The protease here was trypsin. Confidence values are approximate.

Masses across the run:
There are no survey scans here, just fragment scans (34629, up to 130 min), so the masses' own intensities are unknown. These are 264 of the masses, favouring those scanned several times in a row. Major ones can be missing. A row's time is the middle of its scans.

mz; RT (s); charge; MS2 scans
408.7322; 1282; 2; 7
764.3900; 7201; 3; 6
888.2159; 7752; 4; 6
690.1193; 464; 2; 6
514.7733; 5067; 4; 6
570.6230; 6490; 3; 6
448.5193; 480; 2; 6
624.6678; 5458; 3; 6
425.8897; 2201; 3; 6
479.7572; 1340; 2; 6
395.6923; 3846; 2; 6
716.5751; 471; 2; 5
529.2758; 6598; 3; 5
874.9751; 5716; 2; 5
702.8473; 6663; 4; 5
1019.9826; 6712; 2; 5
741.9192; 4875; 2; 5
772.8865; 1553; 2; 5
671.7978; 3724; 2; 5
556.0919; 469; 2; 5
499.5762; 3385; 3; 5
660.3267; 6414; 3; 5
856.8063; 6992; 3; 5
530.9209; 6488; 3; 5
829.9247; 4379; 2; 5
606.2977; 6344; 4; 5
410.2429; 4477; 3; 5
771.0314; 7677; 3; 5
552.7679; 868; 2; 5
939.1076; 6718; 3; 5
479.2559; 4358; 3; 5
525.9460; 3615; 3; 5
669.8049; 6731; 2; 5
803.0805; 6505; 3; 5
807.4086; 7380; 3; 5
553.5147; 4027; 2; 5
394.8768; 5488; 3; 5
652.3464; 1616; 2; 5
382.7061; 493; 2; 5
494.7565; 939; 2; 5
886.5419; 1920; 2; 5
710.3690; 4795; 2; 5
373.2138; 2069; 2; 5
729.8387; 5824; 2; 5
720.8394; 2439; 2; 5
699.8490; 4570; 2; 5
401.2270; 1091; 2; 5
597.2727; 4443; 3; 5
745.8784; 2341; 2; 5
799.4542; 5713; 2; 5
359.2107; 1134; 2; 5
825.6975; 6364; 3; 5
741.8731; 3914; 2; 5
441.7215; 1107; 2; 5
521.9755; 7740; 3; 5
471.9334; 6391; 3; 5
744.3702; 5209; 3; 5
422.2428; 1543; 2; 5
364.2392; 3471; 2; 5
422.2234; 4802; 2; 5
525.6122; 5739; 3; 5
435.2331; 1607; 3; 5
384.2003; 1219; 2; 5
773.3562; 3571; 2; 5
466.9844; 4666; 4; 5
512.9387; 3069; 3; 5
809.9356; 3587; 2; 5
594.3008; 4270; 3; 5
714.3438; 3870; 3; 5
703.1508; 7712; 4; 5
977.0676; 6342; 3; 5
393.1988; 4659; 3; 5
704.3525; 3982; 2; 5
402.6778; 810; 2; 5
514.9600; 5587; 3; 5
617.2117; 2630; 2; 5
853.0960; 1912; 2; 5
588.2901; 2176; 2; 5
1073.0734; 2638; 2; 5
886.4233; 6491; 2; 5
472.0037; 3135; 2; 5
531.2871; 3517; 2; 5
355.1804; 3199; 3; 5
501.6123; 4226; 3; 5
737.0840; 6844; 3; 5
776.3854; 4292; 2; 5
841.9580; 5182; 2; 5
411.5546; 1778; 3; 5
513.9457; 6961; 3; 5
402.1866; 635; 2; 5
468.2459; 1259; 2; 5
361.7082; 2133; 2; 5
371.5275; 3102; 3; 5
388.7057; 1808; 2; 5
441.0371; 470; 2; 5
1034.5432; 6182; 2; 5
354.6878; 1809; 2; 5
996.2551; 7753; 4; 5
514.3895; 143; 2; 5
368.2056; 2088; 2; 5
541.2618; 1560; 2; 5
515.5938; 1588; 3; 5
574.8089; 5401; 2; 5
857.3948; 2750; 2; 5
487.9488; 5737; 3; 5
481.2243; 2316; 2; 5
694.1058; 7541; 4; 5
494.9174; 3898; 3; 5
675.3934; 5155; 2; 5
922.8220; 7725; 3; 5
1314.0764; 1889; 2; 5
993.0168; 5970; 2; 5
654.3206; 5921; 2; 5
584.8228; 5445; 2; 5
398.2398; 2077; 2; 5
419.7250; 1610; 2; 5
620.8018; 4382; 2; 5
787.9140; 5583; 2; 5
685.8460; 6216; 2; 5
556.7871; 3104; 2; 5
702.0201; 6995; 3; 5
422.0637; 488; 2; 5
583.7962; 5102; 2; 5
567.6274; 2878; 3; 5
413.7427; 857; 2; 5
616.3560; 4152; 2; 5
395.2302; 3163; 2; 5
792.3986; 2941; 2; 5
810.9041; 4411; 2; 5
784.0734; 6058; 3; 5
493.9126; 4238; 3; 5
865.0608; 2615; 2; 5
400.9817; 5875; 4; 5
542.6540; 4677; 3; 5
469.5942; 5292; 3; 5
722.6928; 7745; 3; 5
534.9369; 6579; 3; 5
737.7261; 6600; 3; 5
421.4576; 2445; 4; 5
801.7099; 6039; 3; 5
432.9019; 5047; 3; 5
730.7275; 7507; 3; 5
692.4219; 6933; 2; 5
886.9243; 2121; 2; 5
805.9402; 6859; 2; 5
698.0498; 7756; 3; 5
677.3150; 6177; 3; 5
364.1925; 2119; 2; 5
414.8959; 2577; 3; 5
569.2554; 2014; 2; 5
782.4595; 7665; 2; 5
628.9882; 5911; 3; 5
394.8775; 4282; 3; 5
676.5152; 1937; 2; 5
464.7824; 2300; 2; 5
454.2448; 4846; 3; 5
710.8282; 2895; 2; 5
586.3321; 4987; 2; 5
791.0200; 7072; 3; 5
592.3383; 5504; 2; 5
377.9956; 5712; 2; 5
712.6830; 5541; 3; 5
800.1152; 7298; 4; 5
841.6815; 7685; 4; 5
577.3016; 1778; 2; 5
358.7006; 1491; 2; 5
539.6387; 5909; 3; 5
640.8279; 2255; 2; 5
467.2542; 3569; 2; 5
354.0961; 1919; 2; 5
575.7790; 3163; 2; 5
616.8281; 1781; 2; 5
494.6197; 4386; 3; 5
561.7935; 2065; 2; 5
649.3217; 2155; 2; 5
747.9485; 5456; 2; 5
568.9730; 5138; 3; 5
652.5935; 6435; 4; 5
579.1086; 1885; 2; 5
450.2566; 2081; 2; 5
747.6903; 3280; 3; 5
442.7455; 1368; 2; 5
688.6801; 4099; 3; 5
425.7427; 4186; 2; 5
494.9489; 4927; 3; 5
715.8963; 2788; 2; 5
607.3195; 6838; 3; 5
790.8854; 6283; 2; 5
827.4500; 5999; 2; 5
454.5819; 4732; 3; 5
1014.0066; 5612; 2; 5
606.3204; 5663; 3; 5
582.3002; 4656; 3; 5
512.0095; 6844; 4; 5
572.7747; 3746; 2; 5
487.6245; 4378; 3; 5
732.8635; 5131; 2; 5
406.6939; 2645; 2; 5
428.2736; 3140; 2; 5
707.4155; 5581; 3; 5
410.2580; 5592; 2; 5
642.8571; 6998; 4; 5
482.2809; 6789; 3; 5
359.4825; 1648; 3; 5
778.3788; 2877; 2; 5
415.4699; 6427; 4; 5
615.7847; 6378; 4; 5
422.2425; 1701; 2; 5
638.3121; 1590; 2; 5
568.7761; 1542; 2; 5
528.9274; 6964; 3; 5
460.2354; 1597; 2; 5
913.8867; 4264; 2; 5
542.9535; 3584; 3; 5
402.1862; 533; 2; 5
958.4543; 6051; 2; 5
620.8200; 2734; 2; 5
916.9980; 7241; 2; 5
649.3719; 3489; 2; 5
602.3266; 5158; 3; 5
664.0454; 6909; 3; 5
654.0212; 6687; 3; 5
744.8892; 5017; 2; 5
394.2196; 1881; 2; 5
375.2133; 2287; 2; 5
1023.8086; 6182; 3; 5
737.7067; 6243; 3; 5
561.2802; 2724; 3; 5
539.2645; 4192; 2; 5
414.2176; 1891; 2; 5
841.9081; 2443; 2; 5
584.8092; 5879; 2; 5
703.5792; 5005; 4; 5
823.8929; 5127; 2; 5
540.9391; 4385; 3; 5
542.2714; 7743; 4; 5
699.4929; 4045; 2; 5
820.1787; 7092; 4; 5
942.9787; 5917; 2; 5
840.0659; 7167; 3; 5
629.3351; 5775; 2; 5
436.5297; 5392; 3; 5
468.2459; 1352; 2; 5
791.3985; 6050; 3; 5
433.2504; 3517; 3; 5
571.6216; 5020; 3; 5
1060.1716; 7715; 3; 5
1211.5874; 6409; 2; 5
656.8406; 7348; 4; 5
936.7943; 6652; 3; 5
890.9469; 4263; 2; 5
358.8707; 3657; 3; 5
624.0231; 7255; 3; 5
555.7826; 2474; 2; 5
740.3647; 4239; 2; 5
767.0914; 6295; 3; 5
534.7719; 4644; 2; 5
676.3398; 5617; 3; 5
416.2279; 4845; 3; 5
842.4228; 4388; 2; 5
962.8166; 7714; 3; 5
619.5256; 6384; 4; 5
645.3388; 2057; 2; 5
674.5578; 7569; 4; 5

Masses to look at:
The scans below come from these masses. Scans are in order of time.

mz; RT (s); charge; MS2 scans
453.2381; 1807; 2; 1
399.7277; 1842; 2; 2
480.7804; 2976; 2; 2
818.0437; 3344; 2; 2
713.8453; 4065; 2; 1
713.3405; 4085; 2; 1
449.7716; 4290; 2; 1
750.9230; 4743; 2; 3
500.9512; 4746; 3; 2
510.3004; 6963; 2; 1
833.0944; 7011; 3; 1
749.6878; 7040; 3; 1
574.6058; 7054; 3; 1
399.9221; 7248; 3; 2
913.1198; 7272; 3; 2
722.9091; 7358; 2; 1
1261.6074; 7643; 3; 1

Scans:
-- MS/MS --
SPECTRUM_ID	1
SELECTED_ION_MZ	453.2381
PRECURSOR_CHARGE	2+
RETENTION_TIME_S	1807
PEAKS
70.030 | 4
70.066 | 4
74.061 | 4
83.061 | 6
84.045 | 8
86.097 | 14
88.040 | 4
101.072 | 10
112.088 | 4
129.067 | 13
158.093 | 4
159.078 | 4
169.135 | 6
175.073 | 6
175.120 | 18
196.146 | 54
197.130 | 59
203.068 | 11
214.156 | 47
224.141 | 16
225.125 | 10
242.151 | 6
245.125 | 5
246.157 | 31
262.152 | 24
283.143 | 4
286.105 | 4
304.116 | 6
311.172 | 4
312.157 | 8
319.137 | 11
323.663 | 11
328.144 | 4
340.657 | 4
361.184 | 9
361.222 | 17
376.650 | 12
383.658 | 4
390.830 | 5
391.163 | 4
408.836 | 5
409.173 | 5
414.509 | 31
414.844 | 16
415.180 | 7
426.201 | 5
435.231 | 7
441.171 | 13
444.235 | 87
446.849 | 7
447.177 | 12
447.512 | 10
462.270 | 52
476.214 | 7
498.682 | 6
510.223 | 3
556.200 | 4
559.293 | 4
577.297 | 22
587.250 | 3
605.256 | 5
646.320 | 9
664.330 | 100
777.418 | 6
Interpretation: QISDTVSR [0.99]
Peak assignments: Imm-T 74.061 | Imm-Q-NH3 84.045 | Imm-L/I 86.097 | Imm-D 88.040 | a1 101.072 | Imm-R-NH3 112.088 | y1-NH3 158.093 | int. SD-CO 175.073 | y1 175.120 | int. SD 203.068 | a2 214.156 | b2-H2O 224.141 | b2-NH3 225.125 | b2 242.151 | y2-NH3 245.125 | y2 262.152 | int. SDT-H2O 286.105 | int. SDT 304.116 | b3-H2O 311.172 | b3-NH3 312.157 | y6-H2O^2 323.663 | y3 361.222 | b4-H2O 426.201 | p-H2O^2 444.235 | y4 462.270 | y5 577.297 | y6-H2O 646.320 | y6 664.330 | y7 777.418

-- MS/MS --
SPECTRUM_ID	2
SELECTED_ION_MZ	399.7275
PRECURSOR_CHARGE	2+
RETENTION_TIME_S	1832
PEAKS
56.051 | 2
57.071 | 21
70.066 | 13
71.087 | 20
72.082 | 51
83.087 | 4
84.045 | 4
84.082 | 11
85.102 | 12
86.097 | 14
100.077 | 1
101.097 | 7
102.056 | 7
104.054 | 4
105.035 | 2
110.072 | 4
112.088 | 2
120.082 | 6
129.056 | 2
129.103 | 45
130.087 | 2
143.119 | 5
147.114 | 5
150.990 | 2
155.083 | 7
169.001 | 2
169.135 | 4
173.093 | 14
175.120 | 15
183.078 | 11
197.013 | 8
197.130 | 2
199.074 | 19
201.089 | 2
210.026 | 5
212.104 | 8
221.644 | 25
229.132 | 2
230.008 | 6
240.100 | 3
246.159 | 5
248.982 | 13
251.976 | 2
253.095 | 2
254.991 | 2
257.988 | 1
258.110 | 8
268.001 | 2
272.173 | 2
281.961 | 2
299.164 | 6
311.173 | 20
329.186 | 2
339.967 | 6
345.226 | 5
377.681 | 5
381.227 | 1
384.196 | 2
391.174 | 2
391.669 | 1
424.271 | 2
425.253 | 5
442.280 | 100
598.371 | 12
Interpretation: EAGVPVAR [0.99]
Peak assignments: Imm-P 70.066 | Imm-V 72.082 | Imm-E-H2O 84.045 | a1 102.056 | Imm-R-NH3 112.088 | int. VP-CO 169.135 | a2 173.093 | y1 175.120 | b2-H2O 183.078 | int. VP 197.130 | b2 201.089 | y4^2 221.644 | y2-NH3 229.132 | b3-H2O 240.100 | y2 246.159 | b3 258.110 | y3 345.226 | y4-H2O 424.271 | y4-NH3 425.253 | y4 442.280 | y6 598.371

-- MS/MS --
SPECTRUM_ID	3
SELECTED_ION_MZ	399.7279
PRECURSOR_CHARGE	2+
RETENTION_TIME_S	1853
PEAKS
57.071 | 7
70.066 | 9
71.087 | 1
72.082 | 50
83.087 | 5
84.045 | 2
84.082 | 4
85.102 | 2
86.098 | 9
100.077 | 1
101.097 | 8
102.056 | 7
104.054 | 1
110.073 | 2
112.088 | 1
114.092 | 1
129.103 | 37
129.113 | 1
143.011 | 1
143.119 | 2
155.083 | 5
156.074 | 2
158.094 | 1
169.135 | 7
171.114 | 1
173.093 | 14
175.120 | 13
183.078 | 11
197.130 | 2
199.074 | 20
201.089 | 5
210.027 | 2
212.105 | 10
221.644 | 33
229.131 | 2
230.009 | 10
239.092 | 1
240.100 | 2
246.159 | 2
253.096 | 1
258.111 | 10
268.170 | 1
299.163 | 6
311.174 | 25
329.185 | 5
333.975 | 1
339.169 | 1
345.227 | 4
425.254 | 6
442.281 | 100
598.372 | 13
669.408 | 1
The same precursor as scan 2 and at about the same time. Shared peaks include scan 2's b2, b3, y1, y2, y3, y4, y4^2 and y6.
Interpretation: EAGVPVAR [0.99]
Peak assignments: Imm-P 70.066 | Imm-V 72.082 | Imm-E-H2O 84.045 | a1 102.056 | Imm-R-NH3 112.088 | Imm-R 129.113 | int. VA-CO 143.119 | y1-NH3 158.094 | int. VP-CO 169.135 | int. VA 171.114 | a2 173.093 | y1 175.120 | b2-H2O 183.078 | int. VP 197.130 | b2 201.089 | y4^2 221.644 | y2-NH3 229.131 | b3-H2O 240.100 | y2 246.159 | b3 258.111 | int. PVA 268.170 | b4-H2O 339.169 | y3 345.227 | y4-NH3 425.254 | y4 442.281 | y6 598.372 | y7 669.408

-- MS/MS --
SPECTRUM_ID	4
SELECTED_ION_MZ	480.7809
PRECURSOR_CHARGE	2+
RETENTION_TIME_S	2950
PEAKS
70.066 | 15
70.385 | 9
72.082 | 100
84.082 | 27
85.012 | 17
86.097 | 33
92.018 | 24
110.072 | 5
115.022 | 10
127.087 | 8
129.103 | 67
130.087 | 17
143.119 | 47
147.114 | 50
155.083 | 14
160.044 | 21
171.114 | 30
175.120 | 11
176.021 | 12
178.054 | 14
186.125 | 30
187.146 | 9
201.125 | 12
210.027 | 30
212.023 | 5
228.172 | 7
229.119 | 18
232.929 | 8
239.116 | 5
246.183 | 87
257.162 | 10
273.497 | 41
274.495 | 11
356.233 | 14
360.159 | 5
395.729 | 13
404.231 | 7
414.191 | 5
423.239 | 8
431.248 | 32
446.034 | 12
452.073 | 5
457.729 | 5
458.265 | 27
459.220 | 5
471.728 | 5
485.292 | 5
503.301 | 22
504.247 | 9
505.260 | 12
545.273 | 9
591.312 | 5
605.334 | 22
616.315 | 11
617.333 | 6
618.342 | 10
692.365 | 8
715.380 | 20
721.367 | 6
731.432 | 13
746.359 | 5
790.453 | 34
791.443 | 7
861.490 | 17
Interpretation: VAGKFPDVK [0.99]
Peak assignments: Imm-P 70.066 | Imm-V 72.082 | Imm-K-NH3 84.082 | y1-H2O 129.103 | y1-NH3 130.087 | a2 143.119 | y1 147.114 | b2 171.114 | int. GK 186.125 | y2-H2O 228.172 | y2 246.183 | int. AGK 257.162 | b4 356.233 | int. FPD 360.159 | y7^2 395.729 | int. AGKF 404.231 | y8^2 431.248 | y4 458.265 | b5-H2O 485.292 | b5 503.301 | y5 605.334 | b7 715.380 | y7 790.453 | y8 861.490

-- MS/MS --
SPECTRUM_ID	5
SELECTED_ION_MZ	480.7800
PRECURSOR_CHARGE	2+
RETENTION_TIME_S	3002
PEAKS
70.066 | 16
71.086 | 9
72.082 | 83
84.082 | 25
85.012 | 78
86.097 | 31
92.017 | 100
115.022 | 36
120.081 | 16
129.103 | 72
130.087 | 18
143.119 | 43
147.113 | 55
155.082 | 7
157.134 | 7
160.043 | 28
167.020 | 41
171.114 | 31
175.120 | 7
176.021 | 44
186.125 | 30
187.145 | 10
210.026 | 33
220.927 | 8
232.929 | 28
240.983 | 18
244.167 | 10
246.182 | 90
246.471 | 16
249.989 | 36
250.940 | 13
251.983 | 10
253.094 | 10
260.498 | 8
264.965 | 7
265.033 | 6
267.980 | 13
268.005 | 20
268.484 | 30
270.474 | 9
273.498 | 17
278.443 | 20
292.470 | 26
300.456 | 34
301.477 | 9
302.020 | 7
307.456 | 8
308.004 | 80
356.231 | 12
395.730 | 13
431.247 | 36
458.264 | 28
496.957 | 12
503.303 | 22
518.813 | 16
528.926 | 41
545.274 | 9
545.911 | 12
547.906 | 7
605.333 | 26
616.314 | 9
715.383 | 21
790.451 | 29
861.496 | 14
Same precursor as scan 4. Recurring here: that scan's y1, y2, y4, y5, y7, y7^2, y8 and y8^2.
Interpretation: VAGKFPDVK [0.99]
Peak assignments: Imm-P 70.066 | Imm-V 72.082 | Imm-K-NH3 84.082 | Imm-F 120.081 | y1-H2O 129.103 | y1-NH3 130.087 | a2 143.119 | y1 147.113 | b2 171.114 | y2 246.182 | b4 356.231 | y7^2 395.730 | y8^2 431.247 | y4 458.264 | b5 503.303 | y5 605.333 | b7 715.383 | y7 790.451 | y8 861.496

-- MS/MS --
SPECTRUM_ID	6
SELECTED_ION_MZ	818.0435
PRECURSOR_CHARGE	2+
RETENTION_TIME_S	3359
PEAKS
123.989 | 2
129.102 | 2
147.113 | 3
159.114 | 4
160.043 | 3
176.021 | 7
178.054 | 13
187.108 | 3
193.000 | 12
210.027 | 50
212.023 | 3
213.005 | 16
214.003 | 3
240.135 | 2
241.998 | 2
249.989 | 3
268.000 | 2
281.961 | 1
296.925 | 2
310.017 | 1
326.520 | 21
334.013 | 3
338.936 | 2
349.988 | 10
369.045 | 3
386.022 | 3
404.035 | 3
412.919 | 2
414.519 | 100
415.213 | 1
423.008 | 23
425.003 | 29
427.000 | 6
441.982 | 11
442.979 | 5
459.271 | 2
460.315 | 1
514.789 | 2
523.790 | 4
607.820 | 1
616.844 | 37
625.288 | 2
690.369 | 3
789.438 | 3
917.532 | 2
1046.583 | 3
Interpretation: no confident match

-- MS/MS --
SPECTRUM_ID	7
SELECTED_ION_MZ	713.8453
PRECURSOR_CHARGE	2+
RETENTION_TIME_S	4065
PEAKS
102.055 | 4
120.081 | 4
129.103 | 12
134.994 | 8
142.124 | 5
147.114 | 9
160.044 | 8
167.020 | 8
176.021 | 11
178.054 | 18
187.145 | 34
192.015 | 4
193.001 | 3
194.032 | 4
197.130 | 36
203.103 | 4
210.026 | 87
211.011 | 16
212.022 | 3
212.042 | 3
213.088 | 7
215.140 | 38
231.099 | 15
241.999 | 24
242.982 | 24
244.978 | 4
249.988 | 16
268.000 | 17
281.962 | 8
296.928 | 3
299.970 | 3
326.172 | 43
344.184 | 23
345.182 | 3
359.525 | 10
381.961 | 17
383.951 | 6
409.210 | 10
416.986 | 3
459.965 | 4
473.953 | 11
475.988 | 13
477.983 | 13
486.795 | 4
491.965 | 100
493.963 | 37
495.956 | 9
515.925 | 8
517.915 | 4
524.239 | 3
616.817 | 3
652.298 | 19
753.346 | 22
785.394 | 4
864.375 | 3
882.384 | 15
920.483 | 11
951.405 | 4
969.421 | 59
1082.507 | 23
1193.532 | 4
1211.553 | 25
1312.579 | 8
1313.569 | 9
Interpretation: ITEISETGGEFDK selected as M+1 [0.99]
Peak assignments: Imm-E 102.055 | Imm-F 120.081 | y1-H2O 129.103 | y1 147.114 | a2 187.145 | b2-H2O 197.130 | b2 215.140 | b3-H2O 326.172 | b3 344.184 | y3 409.210 | y6 652.298 | y7 753.346 | y8-H2O 864.375 | y8 882.384 | y9-H2O 951.405 | y9 969.421 | y10 1082.507 | y11-H2O 1193.532 | y11 1211.553

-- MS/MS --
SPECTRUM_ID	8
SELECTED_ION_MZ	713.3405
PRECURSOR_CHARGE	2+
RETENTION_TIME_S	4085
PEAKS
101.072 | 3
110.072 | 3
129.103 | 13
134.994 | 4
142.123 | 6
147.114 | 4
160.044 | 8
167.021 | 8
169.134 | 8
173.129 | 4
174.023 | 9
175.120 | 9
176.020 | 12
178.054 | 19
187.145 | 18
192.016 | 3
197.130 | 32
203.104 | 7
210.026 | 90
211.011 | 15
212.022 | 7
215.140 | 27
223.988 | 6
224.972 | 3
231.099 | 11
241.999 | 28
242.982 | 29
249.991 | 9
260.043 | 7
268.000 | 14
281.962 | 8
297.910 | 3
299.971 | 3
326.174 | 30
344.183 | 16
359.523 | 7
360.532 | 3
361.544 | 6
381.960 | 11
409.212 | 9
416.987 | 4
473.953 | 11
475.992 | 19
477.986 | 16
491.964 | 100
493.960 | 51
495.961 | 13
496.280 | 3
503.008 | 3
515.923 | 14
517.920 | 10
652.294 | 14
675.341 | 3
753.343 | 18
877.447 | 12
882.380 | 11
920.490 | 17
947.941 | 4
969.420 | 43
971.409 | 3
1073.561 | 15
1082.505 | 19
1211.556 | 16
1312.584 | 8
Interpretation: ITEISETGGEFDK [0.99]
Peak assignments: y1-H2O 129.103 | y1 147.114 | a2 187.145 | b2-H2O 197.130 | b2 215.140 | b3-H2O 326.174 | b3 344.183 | y3 409.212 | y6 652.294 | y7 753.343 | y8 882.380 | y9 969.420 | y10 1082.505 | y11 1211.556 | y12 1312.584

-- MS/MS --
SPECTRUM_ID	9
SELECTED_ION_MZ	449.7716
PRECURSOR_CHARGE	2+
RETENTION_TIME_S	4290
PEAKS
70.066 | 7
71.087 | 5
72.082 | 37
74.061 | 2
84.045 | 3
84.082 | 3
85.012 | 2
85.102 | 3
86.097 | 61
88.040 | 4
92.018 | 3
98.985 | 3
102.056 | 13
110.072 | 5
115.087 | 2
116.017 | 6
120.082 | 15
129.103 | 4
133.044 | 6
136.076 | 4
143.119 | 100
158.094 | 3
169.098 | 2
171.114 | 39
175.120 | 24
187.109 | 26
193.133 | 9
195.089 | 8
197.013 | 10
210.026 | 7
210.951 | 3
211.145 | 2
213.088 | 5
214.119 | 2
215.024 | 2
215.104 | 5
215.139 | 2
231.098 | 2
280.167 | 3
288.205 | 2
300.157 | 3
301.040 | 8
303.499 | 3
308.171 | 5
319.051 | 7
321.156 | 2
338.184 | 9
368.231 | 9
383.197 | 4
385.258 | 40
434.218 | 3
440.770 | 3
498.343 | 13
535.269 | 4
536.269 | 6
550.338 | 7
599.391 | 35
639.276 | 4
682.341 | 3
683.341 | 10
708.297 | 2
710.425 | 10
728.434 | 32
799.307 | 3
Interpretation: GLETLPLR [0.90]; else GIETLPLR [0.10]
Peak assignments for the first candidate: Imm-P 70.066 | Imm-T 74.061 | Imm-E-H2O 84.045 | Imm-L/I 86.097 | Imm-E 102.056 | a2 143.119 | y1-NH3 158.094 | b2 171.114 | y1 175.120 | int. LP 211.145 | int. ET-H2O 213.088 | int. TL 215.139 | int. ET 231.098 | y2 288.205 | b3 300.157 | y3-NH3 368.231 | b4-H2O 383.197 | y3 385.258 | p-H2O^2 440.770 | y4 498.343 | y5 599.391 | y6-H2O 710.425 | y6 728.434
Looks chimeric with: GHLTDDC(cam)VLYR (3+), giving b2 195.089 | b3 308.171 | y2 338.184 | y4 550.338 | b6 639.276 | b7 799.307

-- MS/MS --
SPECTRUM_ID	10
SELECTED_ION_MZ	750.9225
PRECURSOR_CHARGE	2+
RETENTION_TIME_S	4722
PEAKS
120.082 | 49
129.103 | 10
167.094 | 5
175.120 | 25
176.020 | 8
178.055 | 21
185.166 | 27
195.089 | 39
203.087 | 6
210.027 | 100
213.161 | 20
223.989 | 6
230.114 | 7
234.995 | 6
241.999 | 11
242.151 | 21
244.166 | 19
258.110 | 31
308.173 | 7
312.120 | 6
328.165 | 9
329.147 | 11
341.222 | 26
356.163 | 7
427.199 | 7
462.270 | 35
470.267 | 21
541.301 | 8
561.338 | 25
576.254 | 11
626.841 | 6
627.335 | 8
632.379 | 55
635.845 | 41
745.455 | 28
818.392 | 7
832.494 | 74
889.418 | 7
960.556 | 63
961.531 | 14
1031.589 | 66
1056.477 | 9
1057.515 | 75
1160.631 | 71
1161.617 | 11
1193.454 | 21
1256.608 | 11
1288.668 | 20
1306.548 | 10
Interpretation: VLQEAQSLAVSTVR [0.99]
Peak assignments: y1 175.120 | a2 185.166 | b2 213.161 | int. QE-CO 230.114 | int. LQ 242.151 | int. QE 258.110 | int. QEA 329.147 | b3 341.222 | y4 462.270 | b4 470.267 | b5 541.301 | y5 561.338 | y6 632.379 | y12-H2O^2 635.845 | y7 745.455 | y8 832.494 | y9 960.556 | y10 1031.589 | y11 1160.631

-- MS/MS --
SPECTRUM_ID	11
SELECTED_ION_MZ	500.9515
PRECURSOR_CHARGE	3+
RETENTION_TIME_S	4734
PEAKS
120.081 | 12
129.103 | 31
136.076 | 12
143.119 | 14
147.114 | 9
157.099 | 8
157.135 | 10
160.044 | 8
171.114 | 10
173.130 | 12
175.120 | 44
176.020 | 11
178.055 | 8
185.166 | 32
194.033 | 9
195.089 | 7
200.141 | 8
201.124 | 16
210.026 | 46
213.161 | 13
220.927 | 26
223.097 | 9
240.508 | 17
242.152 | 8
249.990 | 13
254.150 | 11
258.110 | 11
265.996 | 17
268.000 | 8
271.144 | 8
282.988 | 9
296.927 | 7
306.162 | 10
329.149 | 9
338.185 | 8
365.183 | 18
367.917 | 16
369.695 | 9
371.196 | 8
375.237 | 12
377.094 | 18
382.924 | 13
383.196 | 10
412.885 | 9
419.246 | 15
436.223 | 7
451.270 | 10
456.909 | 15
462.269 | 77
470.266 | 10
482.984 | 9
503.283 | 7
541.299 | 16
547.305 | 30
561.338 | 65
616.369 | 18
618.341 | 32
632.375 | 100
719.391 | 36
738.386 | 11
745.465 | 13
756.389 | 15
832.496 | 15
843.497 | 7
The same neutral mass as scan 10, in a different charge state and at about the same time. Recurring here: that scan's b4, b5, y1, y4, y5, y6, y7 and y8.
Interpretation: VLQEAQSLAVSTVR [0.99]
Peak assignments: y1 175.120 | a2 185.166 | b2 213.161 | int. QEA 329.149 | int. LQE 371.196 | y3 375.237 | y4 462.269 | b4 470.266 | b5 541.299 | y5 561.338 | y6 632.375 | b7-H2O 738.386 | y7 745.465 | b7 756.389 | y8 832.496

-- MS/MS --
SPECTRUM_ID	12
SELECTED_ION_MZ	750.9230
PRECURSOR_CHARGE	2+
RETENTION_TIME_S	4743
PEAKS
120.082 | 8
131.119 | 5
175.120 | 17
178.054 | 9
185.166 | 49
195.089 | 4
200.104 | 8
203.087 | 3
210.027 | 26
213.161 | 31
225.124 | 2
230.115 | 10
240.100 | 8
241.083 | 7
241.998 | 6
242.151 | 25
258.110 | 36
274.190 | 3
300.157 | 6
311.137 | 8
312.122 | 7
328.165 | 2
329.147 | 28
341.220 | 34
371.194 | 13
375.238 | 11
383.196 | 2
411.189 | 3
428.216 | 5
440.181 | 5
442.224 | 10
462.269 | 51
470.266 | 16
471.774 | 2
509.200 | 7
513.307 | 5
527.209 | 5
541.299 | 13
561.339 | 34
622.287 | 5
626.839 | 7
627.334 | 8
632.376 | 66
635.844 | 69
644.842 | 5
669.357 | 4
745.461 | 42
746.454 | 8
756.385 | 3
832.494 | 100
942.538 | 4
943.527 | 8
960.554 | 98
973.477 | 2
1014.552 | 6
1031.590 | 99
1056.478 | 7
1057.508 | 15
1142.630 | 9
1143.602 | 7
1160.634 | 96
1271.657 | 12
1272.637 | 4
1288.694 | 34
The same precursor as scan 10 and at about the same time. Recurring here: that scan's y4, y5, y6, y7, y8, y9, y10 and y11.
Interpretation: VLQEAQSLAVSTVR [0.99]
Peak assignments: y1 175.120 | a2 185.166 | int. AQ 200.104 | b2 213.161 | int. QE-CO 230.115 | int. QE-H2O 240.100 | int. LQ 242.151 | int. QE 258.110 | y2 274.190 | int. QEA-H2O 311.137 | int. QEA 329.147 | b3 341.220 | int. LQE 371.194 | y3 375.238 | y4 462.269 | b4 470.266 | y9-H2O^2 471.774 | a5 513.307 | b5 541.299 | y5 561.339 | y6 632.376 | y12-H2O^2 635.844 | b6 669.357 | y7 745.461 | y8 832.494 | y9-H2O 942.538 | y9-NH3 943.527 | y9 960.554 | y10 1031.590 | y11-H2O 1142.630 | y11-NH3 1143.602 | y11 1160.634 | y12-NH3 1271.657 | y12 1288.694

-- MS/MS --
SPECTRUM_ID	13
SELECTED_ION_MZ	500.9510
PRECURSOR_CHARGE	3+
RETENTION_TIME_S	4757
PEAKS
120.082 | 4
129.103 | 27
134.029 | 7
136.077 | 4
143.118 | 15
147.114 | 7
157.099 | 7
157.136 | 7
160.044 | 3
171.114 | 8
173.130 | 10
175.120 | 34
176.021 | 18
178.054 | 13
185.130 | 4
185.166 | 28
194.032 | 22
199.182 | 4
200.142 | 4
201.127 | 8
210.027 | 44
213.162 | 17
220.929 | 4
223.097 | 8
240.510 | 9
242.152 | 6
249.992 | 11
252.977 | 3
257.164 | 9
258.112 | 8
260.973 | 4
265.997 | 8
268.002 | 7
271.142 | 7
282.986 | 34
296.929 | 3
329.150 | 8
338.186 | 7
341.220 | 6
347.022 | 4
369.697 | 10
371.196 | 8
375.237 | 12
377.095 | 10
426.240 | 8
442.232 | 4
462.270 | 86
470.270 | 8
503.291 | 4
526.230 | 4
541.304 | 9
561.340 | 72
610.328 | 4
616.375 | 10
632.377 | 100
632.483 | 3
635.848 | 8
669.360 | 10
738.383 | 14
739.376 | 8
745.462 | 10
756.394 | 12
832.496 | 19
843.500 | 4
Same neutral mass as scan 12, at another charge and at about the same time. Shared peaks include that scan's b6, y1, y3, y4, y5, y6, y7 and y8.
Interpretation: VLQEAQSLAVSTVR [0.99]
Peak assignments: int. AV-CO 143.118 | int. LA-CO 157.136 | int. AV 171.114 | int. SL-CO 173.130 | y1 175.120 | int. LA 185.130 | a2 185.166 | int. SL 201.127 | b2 213.162 | int. LQ 242.152 | y2-NH3 257.164 | int. QE 258.112 | int. QEA 329.150 | b3 341.220 | int. LQE 371.196 | y3 375.237 | int. LQEA 442.232 | y4 462.270 | b5 541.304 | y5 561.340 | y6 632.377 | y12-H2O^2 635.848 | b6 669.360 | b7-H2O 738.383 | y7 745.462 | b7 756.394 | y8 832.496

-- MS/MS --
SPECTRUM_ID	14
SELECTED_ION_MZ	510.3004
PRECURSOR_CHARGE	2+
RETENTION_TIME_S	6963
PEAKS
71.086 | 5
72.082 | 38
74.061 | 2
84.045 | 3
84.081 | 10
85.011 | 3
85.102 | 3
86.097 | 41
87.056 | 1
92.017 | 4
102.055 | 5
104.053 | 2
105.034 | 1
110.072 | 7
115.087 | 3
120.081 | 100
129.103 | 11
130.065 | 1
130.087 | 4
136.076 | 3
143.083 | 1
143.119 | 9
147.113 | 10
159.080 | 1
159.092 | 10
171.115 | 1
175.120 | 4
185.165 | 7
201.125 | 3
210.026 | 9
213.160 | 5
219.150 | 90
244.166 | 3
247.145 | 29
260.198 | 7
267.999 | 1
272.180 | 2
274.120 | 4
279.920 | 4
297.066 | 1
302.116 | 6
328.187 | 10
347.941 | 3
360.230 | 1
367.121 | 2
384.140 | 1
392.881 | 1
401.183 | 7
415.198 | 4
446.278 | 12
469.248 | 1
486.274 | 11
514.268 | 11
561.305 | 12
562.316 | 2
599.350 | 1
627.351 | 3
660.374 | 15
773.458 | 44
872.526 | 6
Interpretation: FVLVDWIK [0.99]
Peak assignments: Imm-V 72.082 | Imm-K-NH3 84.081 | Imm-L/I 86.097 | Imm-F 120.081 | y1-H2O 129.103 | y1-NH3 130.087 | y1 147.113 | Imm-W 159.092 | int. VL-CO 185.165 | int. VL 213.160 | a2 219.150 | b2 247.145 | y2 260.198 | int. DW-CO 274.120 | int. DW 302.116 | int. LVD 328.187 | b3 360.230 | int. VDW 401.183 | int. DWI 415.198 | y3 446.278 | int. LVDW 514.268 | y4 561.305 | y5 660.374 | y6 773.458 | y7 872.526

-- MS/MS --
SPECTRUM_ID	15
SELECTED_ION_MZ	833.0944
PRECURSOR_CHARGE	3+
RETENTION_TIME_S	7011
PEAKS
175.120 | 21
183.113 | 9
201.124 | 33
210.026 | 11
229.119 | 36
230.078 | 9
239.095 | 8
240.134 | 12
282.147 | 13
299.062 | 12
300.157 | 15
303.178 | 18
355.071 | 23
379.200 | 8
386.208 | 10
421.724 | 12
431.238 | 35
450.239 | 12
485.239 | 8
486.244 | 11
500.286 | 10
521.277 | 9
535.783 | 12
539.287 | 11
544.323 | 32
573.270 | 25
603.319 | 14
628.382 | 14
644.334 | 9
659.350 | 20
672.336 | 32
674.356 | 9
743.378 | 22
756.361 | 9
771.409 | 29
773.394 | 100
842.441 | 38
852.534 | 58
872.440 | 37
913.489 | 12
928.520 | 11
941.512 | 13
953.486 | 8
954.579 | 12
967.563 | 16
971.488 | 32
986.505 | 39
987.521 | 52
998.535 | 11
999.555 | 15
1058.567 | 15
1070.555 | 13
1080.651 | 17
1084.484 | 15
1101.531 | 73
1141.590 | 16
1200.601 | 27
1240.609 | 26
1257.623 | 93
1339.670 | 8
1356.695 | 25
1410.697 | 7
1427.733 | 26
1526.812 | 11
Interpretation: EVAPAAGFEVVAVGVDNVNDIQQR [0.99]
Peak assignments: y1 175.120 | a2 201.124 | b2 229.119 | int. DN 230.078 | int. APA 240.134 | b3-H2O 282.147 | b3 300.157 | y2 303.178 | b4-H2O 379.200 | y3 431.238 | b5-H2O 450.239 | y8-NH3^2 485.239 | b6-H2O 521.277 | b6 539.287 | y4 544.323 | int. PAAGFE 573.270 | y5 659.350 | b8 743.378 | y6-NH3 756.361 | y6 773.394 | b10-H2O 953.486 | b10 971.488 | y8 986.505 | b11 1070.555 | y9 1101.531 | b12 1141.590 | y10 1200.601 | y11-NH3 1240.609 | y11 1257.623 | y12-NH3 1339.670 | y12 1356.695 | y13-NH3 1410.697 | y13 1427.733 | y14 1526.812

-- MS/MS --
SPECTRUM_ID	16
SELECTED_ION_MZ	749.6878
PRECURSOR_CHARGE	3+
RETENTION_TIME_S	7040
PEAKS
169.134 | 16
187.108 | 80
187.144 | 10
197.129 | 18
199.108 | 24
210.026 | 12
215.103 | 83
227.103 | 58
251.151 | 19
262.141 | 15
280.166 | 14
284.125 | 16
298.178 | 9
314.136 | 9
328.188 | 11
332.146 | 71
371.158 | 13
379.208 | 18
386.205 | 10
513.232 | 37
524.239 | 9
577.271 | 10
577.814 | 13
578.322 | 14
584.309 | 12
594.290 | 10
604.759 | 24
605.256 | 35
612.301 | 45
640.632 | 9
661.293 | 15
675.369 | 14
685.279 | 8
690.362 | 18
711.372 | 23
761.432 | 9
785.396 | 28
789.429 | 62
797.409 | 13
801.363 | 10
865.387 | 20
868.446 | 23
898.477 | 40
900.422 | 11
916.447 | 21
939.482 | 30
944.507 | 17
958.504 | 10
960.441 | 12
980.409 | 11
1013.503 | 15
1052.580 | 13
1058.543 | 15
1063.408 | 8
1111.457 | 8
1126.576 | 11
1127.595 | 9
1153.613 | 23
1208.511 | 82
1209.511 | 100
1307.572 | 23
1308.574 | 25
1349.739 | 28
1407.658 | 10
Interpretation: DVLPEGSAAVVPMDGFHFDDK selected as M+1 [0.99]
Peak assignments: a2 187.108 | b2 215.103 | y2 262.141 | int. PEG 284.125 | b3 328.188 | int. PEGS 371.158 | int. PEGSAA 513.232 | y4 524.239 | y10^2 604.759 | y10^2 13C 605.256 | y5 661.293 | int. PMDGFH 685.279 | y7 865.387 | b10 939.482 | y8 980.409 | y9 1111.457 | y10 1208.511 | y10 13C 1209.511 | y11 1307.572 | y11 13C 1308.574

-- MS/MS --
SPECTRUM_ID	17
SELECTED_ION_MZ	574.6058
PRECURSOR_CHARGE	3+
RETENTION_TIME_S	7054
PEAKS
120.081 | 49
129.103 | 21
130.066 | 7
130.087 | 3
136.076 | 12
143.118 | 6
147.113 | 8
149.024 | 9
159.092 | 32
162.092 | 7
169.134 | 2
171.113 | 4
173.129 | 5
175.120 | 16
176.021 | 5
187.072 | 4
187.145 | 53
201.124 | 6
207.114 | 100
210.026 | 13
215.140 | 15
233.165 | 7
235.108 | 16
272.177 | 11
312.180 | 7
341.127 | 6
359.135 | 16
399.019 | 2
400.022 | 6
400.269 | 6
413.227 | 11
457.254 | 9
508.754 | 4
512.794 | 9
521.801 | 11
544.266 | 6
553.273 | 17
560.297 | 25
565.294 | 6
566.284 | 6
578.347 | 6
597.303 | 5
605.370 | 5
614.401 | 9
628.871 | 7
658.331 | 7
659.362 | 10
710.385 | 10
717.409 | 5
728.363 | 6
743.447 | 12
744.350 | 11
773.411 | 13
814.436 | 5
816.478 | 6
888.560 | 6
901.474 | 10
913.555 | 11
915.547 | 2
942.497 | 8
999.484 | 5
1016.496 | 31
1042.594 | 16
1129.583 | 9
Interpretation: SFGDWIDQNVFTHR [0.99]
Peak assignments: Imm-F 120.081 | Imm-W 159.092 | y1 175.120 | y3^2 207.114 | b2 235.108 | y2 312.180 | int. GDW 359.135 | y3 413.227 | y8^2 508.754 | y4 560.297 | y9^2 565.294 | y10^2 658.331 | y5 659.362 | y12^2 744.350 | y6 773.411 | y7 901.474 | y8-NH3 999.484 | y8 1016.496 | y9 1129.583

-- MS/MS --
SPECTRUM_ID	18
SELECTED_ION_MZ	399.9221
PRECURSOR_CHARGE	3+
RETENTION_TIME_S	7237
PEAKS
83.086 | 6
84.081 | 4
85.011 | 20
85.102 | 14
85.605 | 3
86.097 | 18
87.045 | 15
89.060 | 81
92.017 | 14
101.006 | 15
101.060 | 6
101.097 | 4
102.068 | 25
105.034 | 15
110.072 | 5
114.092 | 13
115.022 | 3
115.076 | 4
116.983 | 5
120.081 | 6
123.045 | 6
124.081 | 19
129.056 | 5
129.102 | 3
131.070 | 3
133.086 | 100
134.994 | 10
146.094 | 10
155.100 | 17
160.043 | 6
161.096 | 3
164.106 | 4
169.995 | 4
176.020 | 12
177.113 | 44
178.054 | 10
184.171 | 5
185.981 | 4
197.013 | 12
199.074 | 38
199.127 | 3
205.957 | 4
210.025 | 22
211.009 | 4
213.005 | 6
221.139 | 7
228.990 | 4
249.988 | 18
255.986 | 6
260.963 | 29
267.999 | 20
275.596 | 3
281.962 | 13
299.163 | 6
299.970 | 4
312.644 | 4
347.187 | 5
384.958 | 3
Interpretation: no confident match

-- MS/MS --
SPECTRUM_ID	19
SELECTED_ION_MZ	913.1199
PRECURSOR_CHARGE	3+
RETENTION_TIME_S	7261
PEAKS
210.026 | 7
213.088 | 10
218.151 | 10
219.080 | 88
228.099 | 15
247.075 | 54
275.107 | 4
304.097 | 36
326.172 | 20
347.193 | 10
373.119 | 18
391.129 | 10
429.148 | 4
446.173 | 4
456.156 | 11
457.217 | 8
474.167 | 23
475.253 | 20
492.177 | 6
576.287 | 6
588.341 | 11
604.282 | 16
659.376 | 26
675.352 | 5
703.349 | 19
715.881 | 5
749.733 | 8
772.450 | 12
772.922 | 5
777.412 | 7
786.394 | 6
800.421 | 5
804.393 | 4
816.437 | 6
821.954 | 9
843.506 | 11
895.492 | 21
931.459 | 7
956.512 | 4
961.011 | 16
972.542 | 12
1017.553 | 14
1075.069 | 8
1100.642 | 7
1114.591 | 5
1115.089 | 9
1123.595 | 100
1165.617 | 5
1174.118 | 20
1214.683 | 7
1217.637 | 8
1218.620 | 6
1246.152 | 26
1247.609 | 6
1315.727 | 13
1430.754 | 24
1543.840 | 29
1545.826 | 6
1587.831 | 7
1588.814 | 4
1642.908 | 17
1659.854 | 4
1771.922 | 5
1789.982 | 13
Interpretation: DMGSTPDLMFVIDTNKEAIAIQEAK [0.99]
Peak assignments: int. PD 213.088 | y2 218.151 | a2 219.080 | b2 247.075 | b3 304.097 | int. PDL 326.172 | y3 347.193 | b4-H2O 373.119 | b4 391.129 | int. PDLM 457.217 | b5-H2O 474.167 | y4 475.253 | b5 492.177 | y5 588.341 | int. PDLMF 604.282 | y6 659.376 | int. PDLMFV 703.349 | y13^2 715.881 | y7 772.450 | y15^2 821.954 | y8 843.506 | y16^2 895.492 | y17^2 961.011 | y9 972.542 | y18^2 1017.553 | y19^2 1075.069 | y10 1100.642 | y20-H2O^2 1114.591 | y20-NH3^2 1115.089 | y20^2 1123.595 | y21-NH3^2 1165.617 | y21^2 1174.118 | y11 1214.683 | y22^2 1217.637 | y23^2 1246.152 | y12 1315.727 | y13 1430.754 | y14 1543.840 | y15 1642.908 | y16 1789.982

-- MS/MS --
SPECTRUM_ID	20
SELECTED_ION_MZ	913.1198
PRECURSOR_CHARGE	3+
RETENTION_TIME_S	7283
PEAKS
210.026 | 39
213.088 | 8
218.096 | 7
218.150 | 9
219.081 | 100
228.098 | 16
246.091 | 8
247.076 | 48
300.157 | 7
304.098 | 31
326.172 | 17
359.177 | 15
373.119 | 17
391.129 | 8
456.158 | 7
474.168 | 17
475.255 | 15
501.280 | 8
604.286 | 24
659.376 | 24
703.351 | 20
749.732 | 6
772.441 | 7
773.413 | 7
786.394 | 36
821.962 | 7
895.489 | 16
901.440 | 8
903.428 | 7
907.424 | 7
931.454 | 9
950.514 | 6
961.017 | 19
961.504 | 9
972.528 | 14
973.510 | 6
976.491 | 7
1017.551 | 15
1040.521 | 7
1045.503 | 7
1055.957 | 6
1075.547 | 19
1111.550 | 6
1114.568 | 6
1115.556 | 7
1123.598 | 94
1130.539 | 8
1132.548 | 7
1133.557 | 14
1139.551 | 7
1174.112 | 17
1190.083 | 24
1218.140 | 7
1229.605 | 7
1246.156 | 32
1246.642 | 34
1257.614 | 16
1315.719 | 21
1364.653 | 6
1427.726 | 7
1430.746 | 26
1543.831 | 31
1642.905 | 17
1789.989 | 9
Same precursor as scan 19 and at about the same time. The peaks in common include that scan's y15^2, y16, y16^2, y17^2, y18^2, y20^2, y21^2 and y23^2.
Interpretation: DMGSTPDLMFVIDTNKEAIAIQEAK [0.99]
Peak assignments: int. PD 213.088 | y2 218.150 | a2 219.081 | b2 247.076 | b3 304.098 | int. PDL 326.172 | b4-H2O 373.119 | b4 391.129 | b5-H2O 474.168 | y4 475.255 | int. PDLMF 604.286 | y6 659.376 | int. PDLMFV 703.351 | y15^2 821.962 | y16^2 895.489 | y17^2 961.017 | y9 972.528 | y18^2 1017.551 | y20-H2O^2 1114.568 | y20^2 1123.598 | y21^2 1174.112 | y23^2 1246.156 | y12 1315.719 | y13 1430.746 | y14 1543.831 | y15 1642.905 | y16 1789.989

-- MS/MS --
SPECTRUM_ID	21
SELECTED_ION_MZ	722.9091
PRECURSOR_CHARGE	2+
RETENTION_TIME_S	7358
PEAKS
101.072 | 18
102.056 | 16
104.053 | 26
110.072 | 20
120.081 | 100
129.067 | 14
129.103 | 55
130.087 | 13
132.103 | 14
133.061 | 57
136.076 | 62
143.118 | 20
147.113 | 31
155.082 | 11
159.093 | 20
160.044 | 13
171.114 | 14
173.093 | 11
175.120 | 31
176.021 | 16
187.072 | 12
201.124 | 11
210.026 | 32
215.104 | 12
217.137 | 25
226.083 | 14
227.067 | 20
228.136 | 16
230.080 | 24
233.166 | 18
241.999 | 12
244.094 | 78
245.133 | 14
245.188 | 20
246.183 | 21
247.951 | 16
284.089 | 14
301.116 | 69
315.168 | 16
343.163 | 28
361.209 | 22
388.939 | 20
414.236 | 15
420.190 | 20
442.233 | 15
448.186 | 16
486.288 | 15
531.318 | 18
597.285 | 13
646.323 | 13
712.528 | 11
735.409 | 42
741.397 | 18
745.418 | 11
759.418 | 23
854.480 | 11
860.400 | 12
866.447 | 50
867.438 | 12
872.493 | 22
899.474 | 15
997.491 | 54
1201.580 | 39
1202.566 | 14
Interpretation: MLTAQTLIVDGGIL [0.90]
Peak assignments: Imm-Q 101.072 | Imm-M 104.053 | y1 132.103 | a2 217.137 | b2 245.133 | y2 245.188 | b6 646.323 | b7-H2O 741.397 | b7 759.418 | b8-H2O 854.480 | b8 872.493
Looks chimeric with: DQGFMMGFGIDVK (2+), giving y1 147.113 | b2 244.094 | y2 246.183 | b3 301.116 | y3 361.209 | b4 448.186 | y5 531.318 | y7 735.409 | y8 866.447 | y9 997.491 | y11 1201.580

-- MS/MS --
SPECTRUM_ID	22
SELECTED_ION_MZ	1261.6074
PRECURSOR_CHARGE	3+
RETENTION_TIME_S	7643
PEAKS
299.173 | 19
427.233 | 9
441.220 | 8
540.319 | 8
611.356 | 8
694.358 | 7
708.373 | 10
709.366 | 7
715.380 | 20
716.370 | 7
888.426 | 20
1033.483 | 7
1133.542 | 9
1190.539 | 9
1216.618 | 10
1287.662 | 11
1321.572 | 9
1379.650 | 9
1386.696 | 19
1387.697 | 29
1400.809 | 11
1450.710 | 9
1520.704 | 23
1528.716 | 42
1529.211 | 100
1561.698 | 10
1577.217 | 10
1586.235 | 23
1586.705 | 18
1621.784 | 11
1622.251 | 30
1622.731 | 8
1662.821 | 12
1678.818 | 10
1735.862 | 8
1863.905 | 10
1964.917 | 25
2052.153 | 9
Interpretation: GQIQIANPNSSGTAYTTLATMVQLMGEDKGFDYMK selected as M+2 [0.65]; else GQIQIAN(deam)PNSSGTAYTTLATMVQLMGEDKGFDYMK selected as M+1 [0.15]; else GQIQIANPN(deam)SSGTAYTTLATMVQLMGEDKGFDYMK selected as M+1 [0.10]
Peak assignments for the first candidate: b3 299.173 | b4 427.233 | y3 441.220 | b5 540.319 | b6 611.356 | b7-NH3 708.373 | y7 888.426 | y25^2 1379.650 | y28^2 1528.716 | y28^2 13C 1529.211 | y29-NH3^2 1577.217

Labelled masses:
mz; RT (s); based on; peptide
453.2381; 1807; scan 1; QISDTVSR
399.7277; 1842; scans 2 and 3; EAGVPVAR
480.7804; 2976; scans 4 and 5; VAGKFPDVK
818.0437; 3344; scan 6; no label
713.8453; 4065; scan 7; ITEISETGGEFDK selected as M+1
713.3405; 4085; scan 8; ITEISETGGEFDK
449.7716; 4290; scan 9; GLETLPLR
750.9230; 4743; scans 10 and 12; VLQEAQSLAVSTVR
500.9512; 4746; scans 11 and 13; VLQEAQSLAVSTVR
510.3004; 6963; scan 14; FVLVDWIK
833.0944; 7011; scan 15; EVAPAAGFEVVAVGVDNVNDIQQR
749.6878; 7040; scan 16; DVLPEGSAAVVPMDGFHFDDK selected as M+1
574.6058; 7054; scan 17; SFGDWIDQNVFTHR
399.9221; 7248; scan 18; no label
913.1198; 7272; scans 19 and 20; DMGSTPDLMFVIDTNKEAIAIQEAK
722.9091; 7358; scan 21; MLTAQTLIVDGGIL
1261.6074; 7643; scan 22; GQIQIANPNSSGTAYTTLATMVQLMGEDKGFDYMK selected as M+2 (uncertain)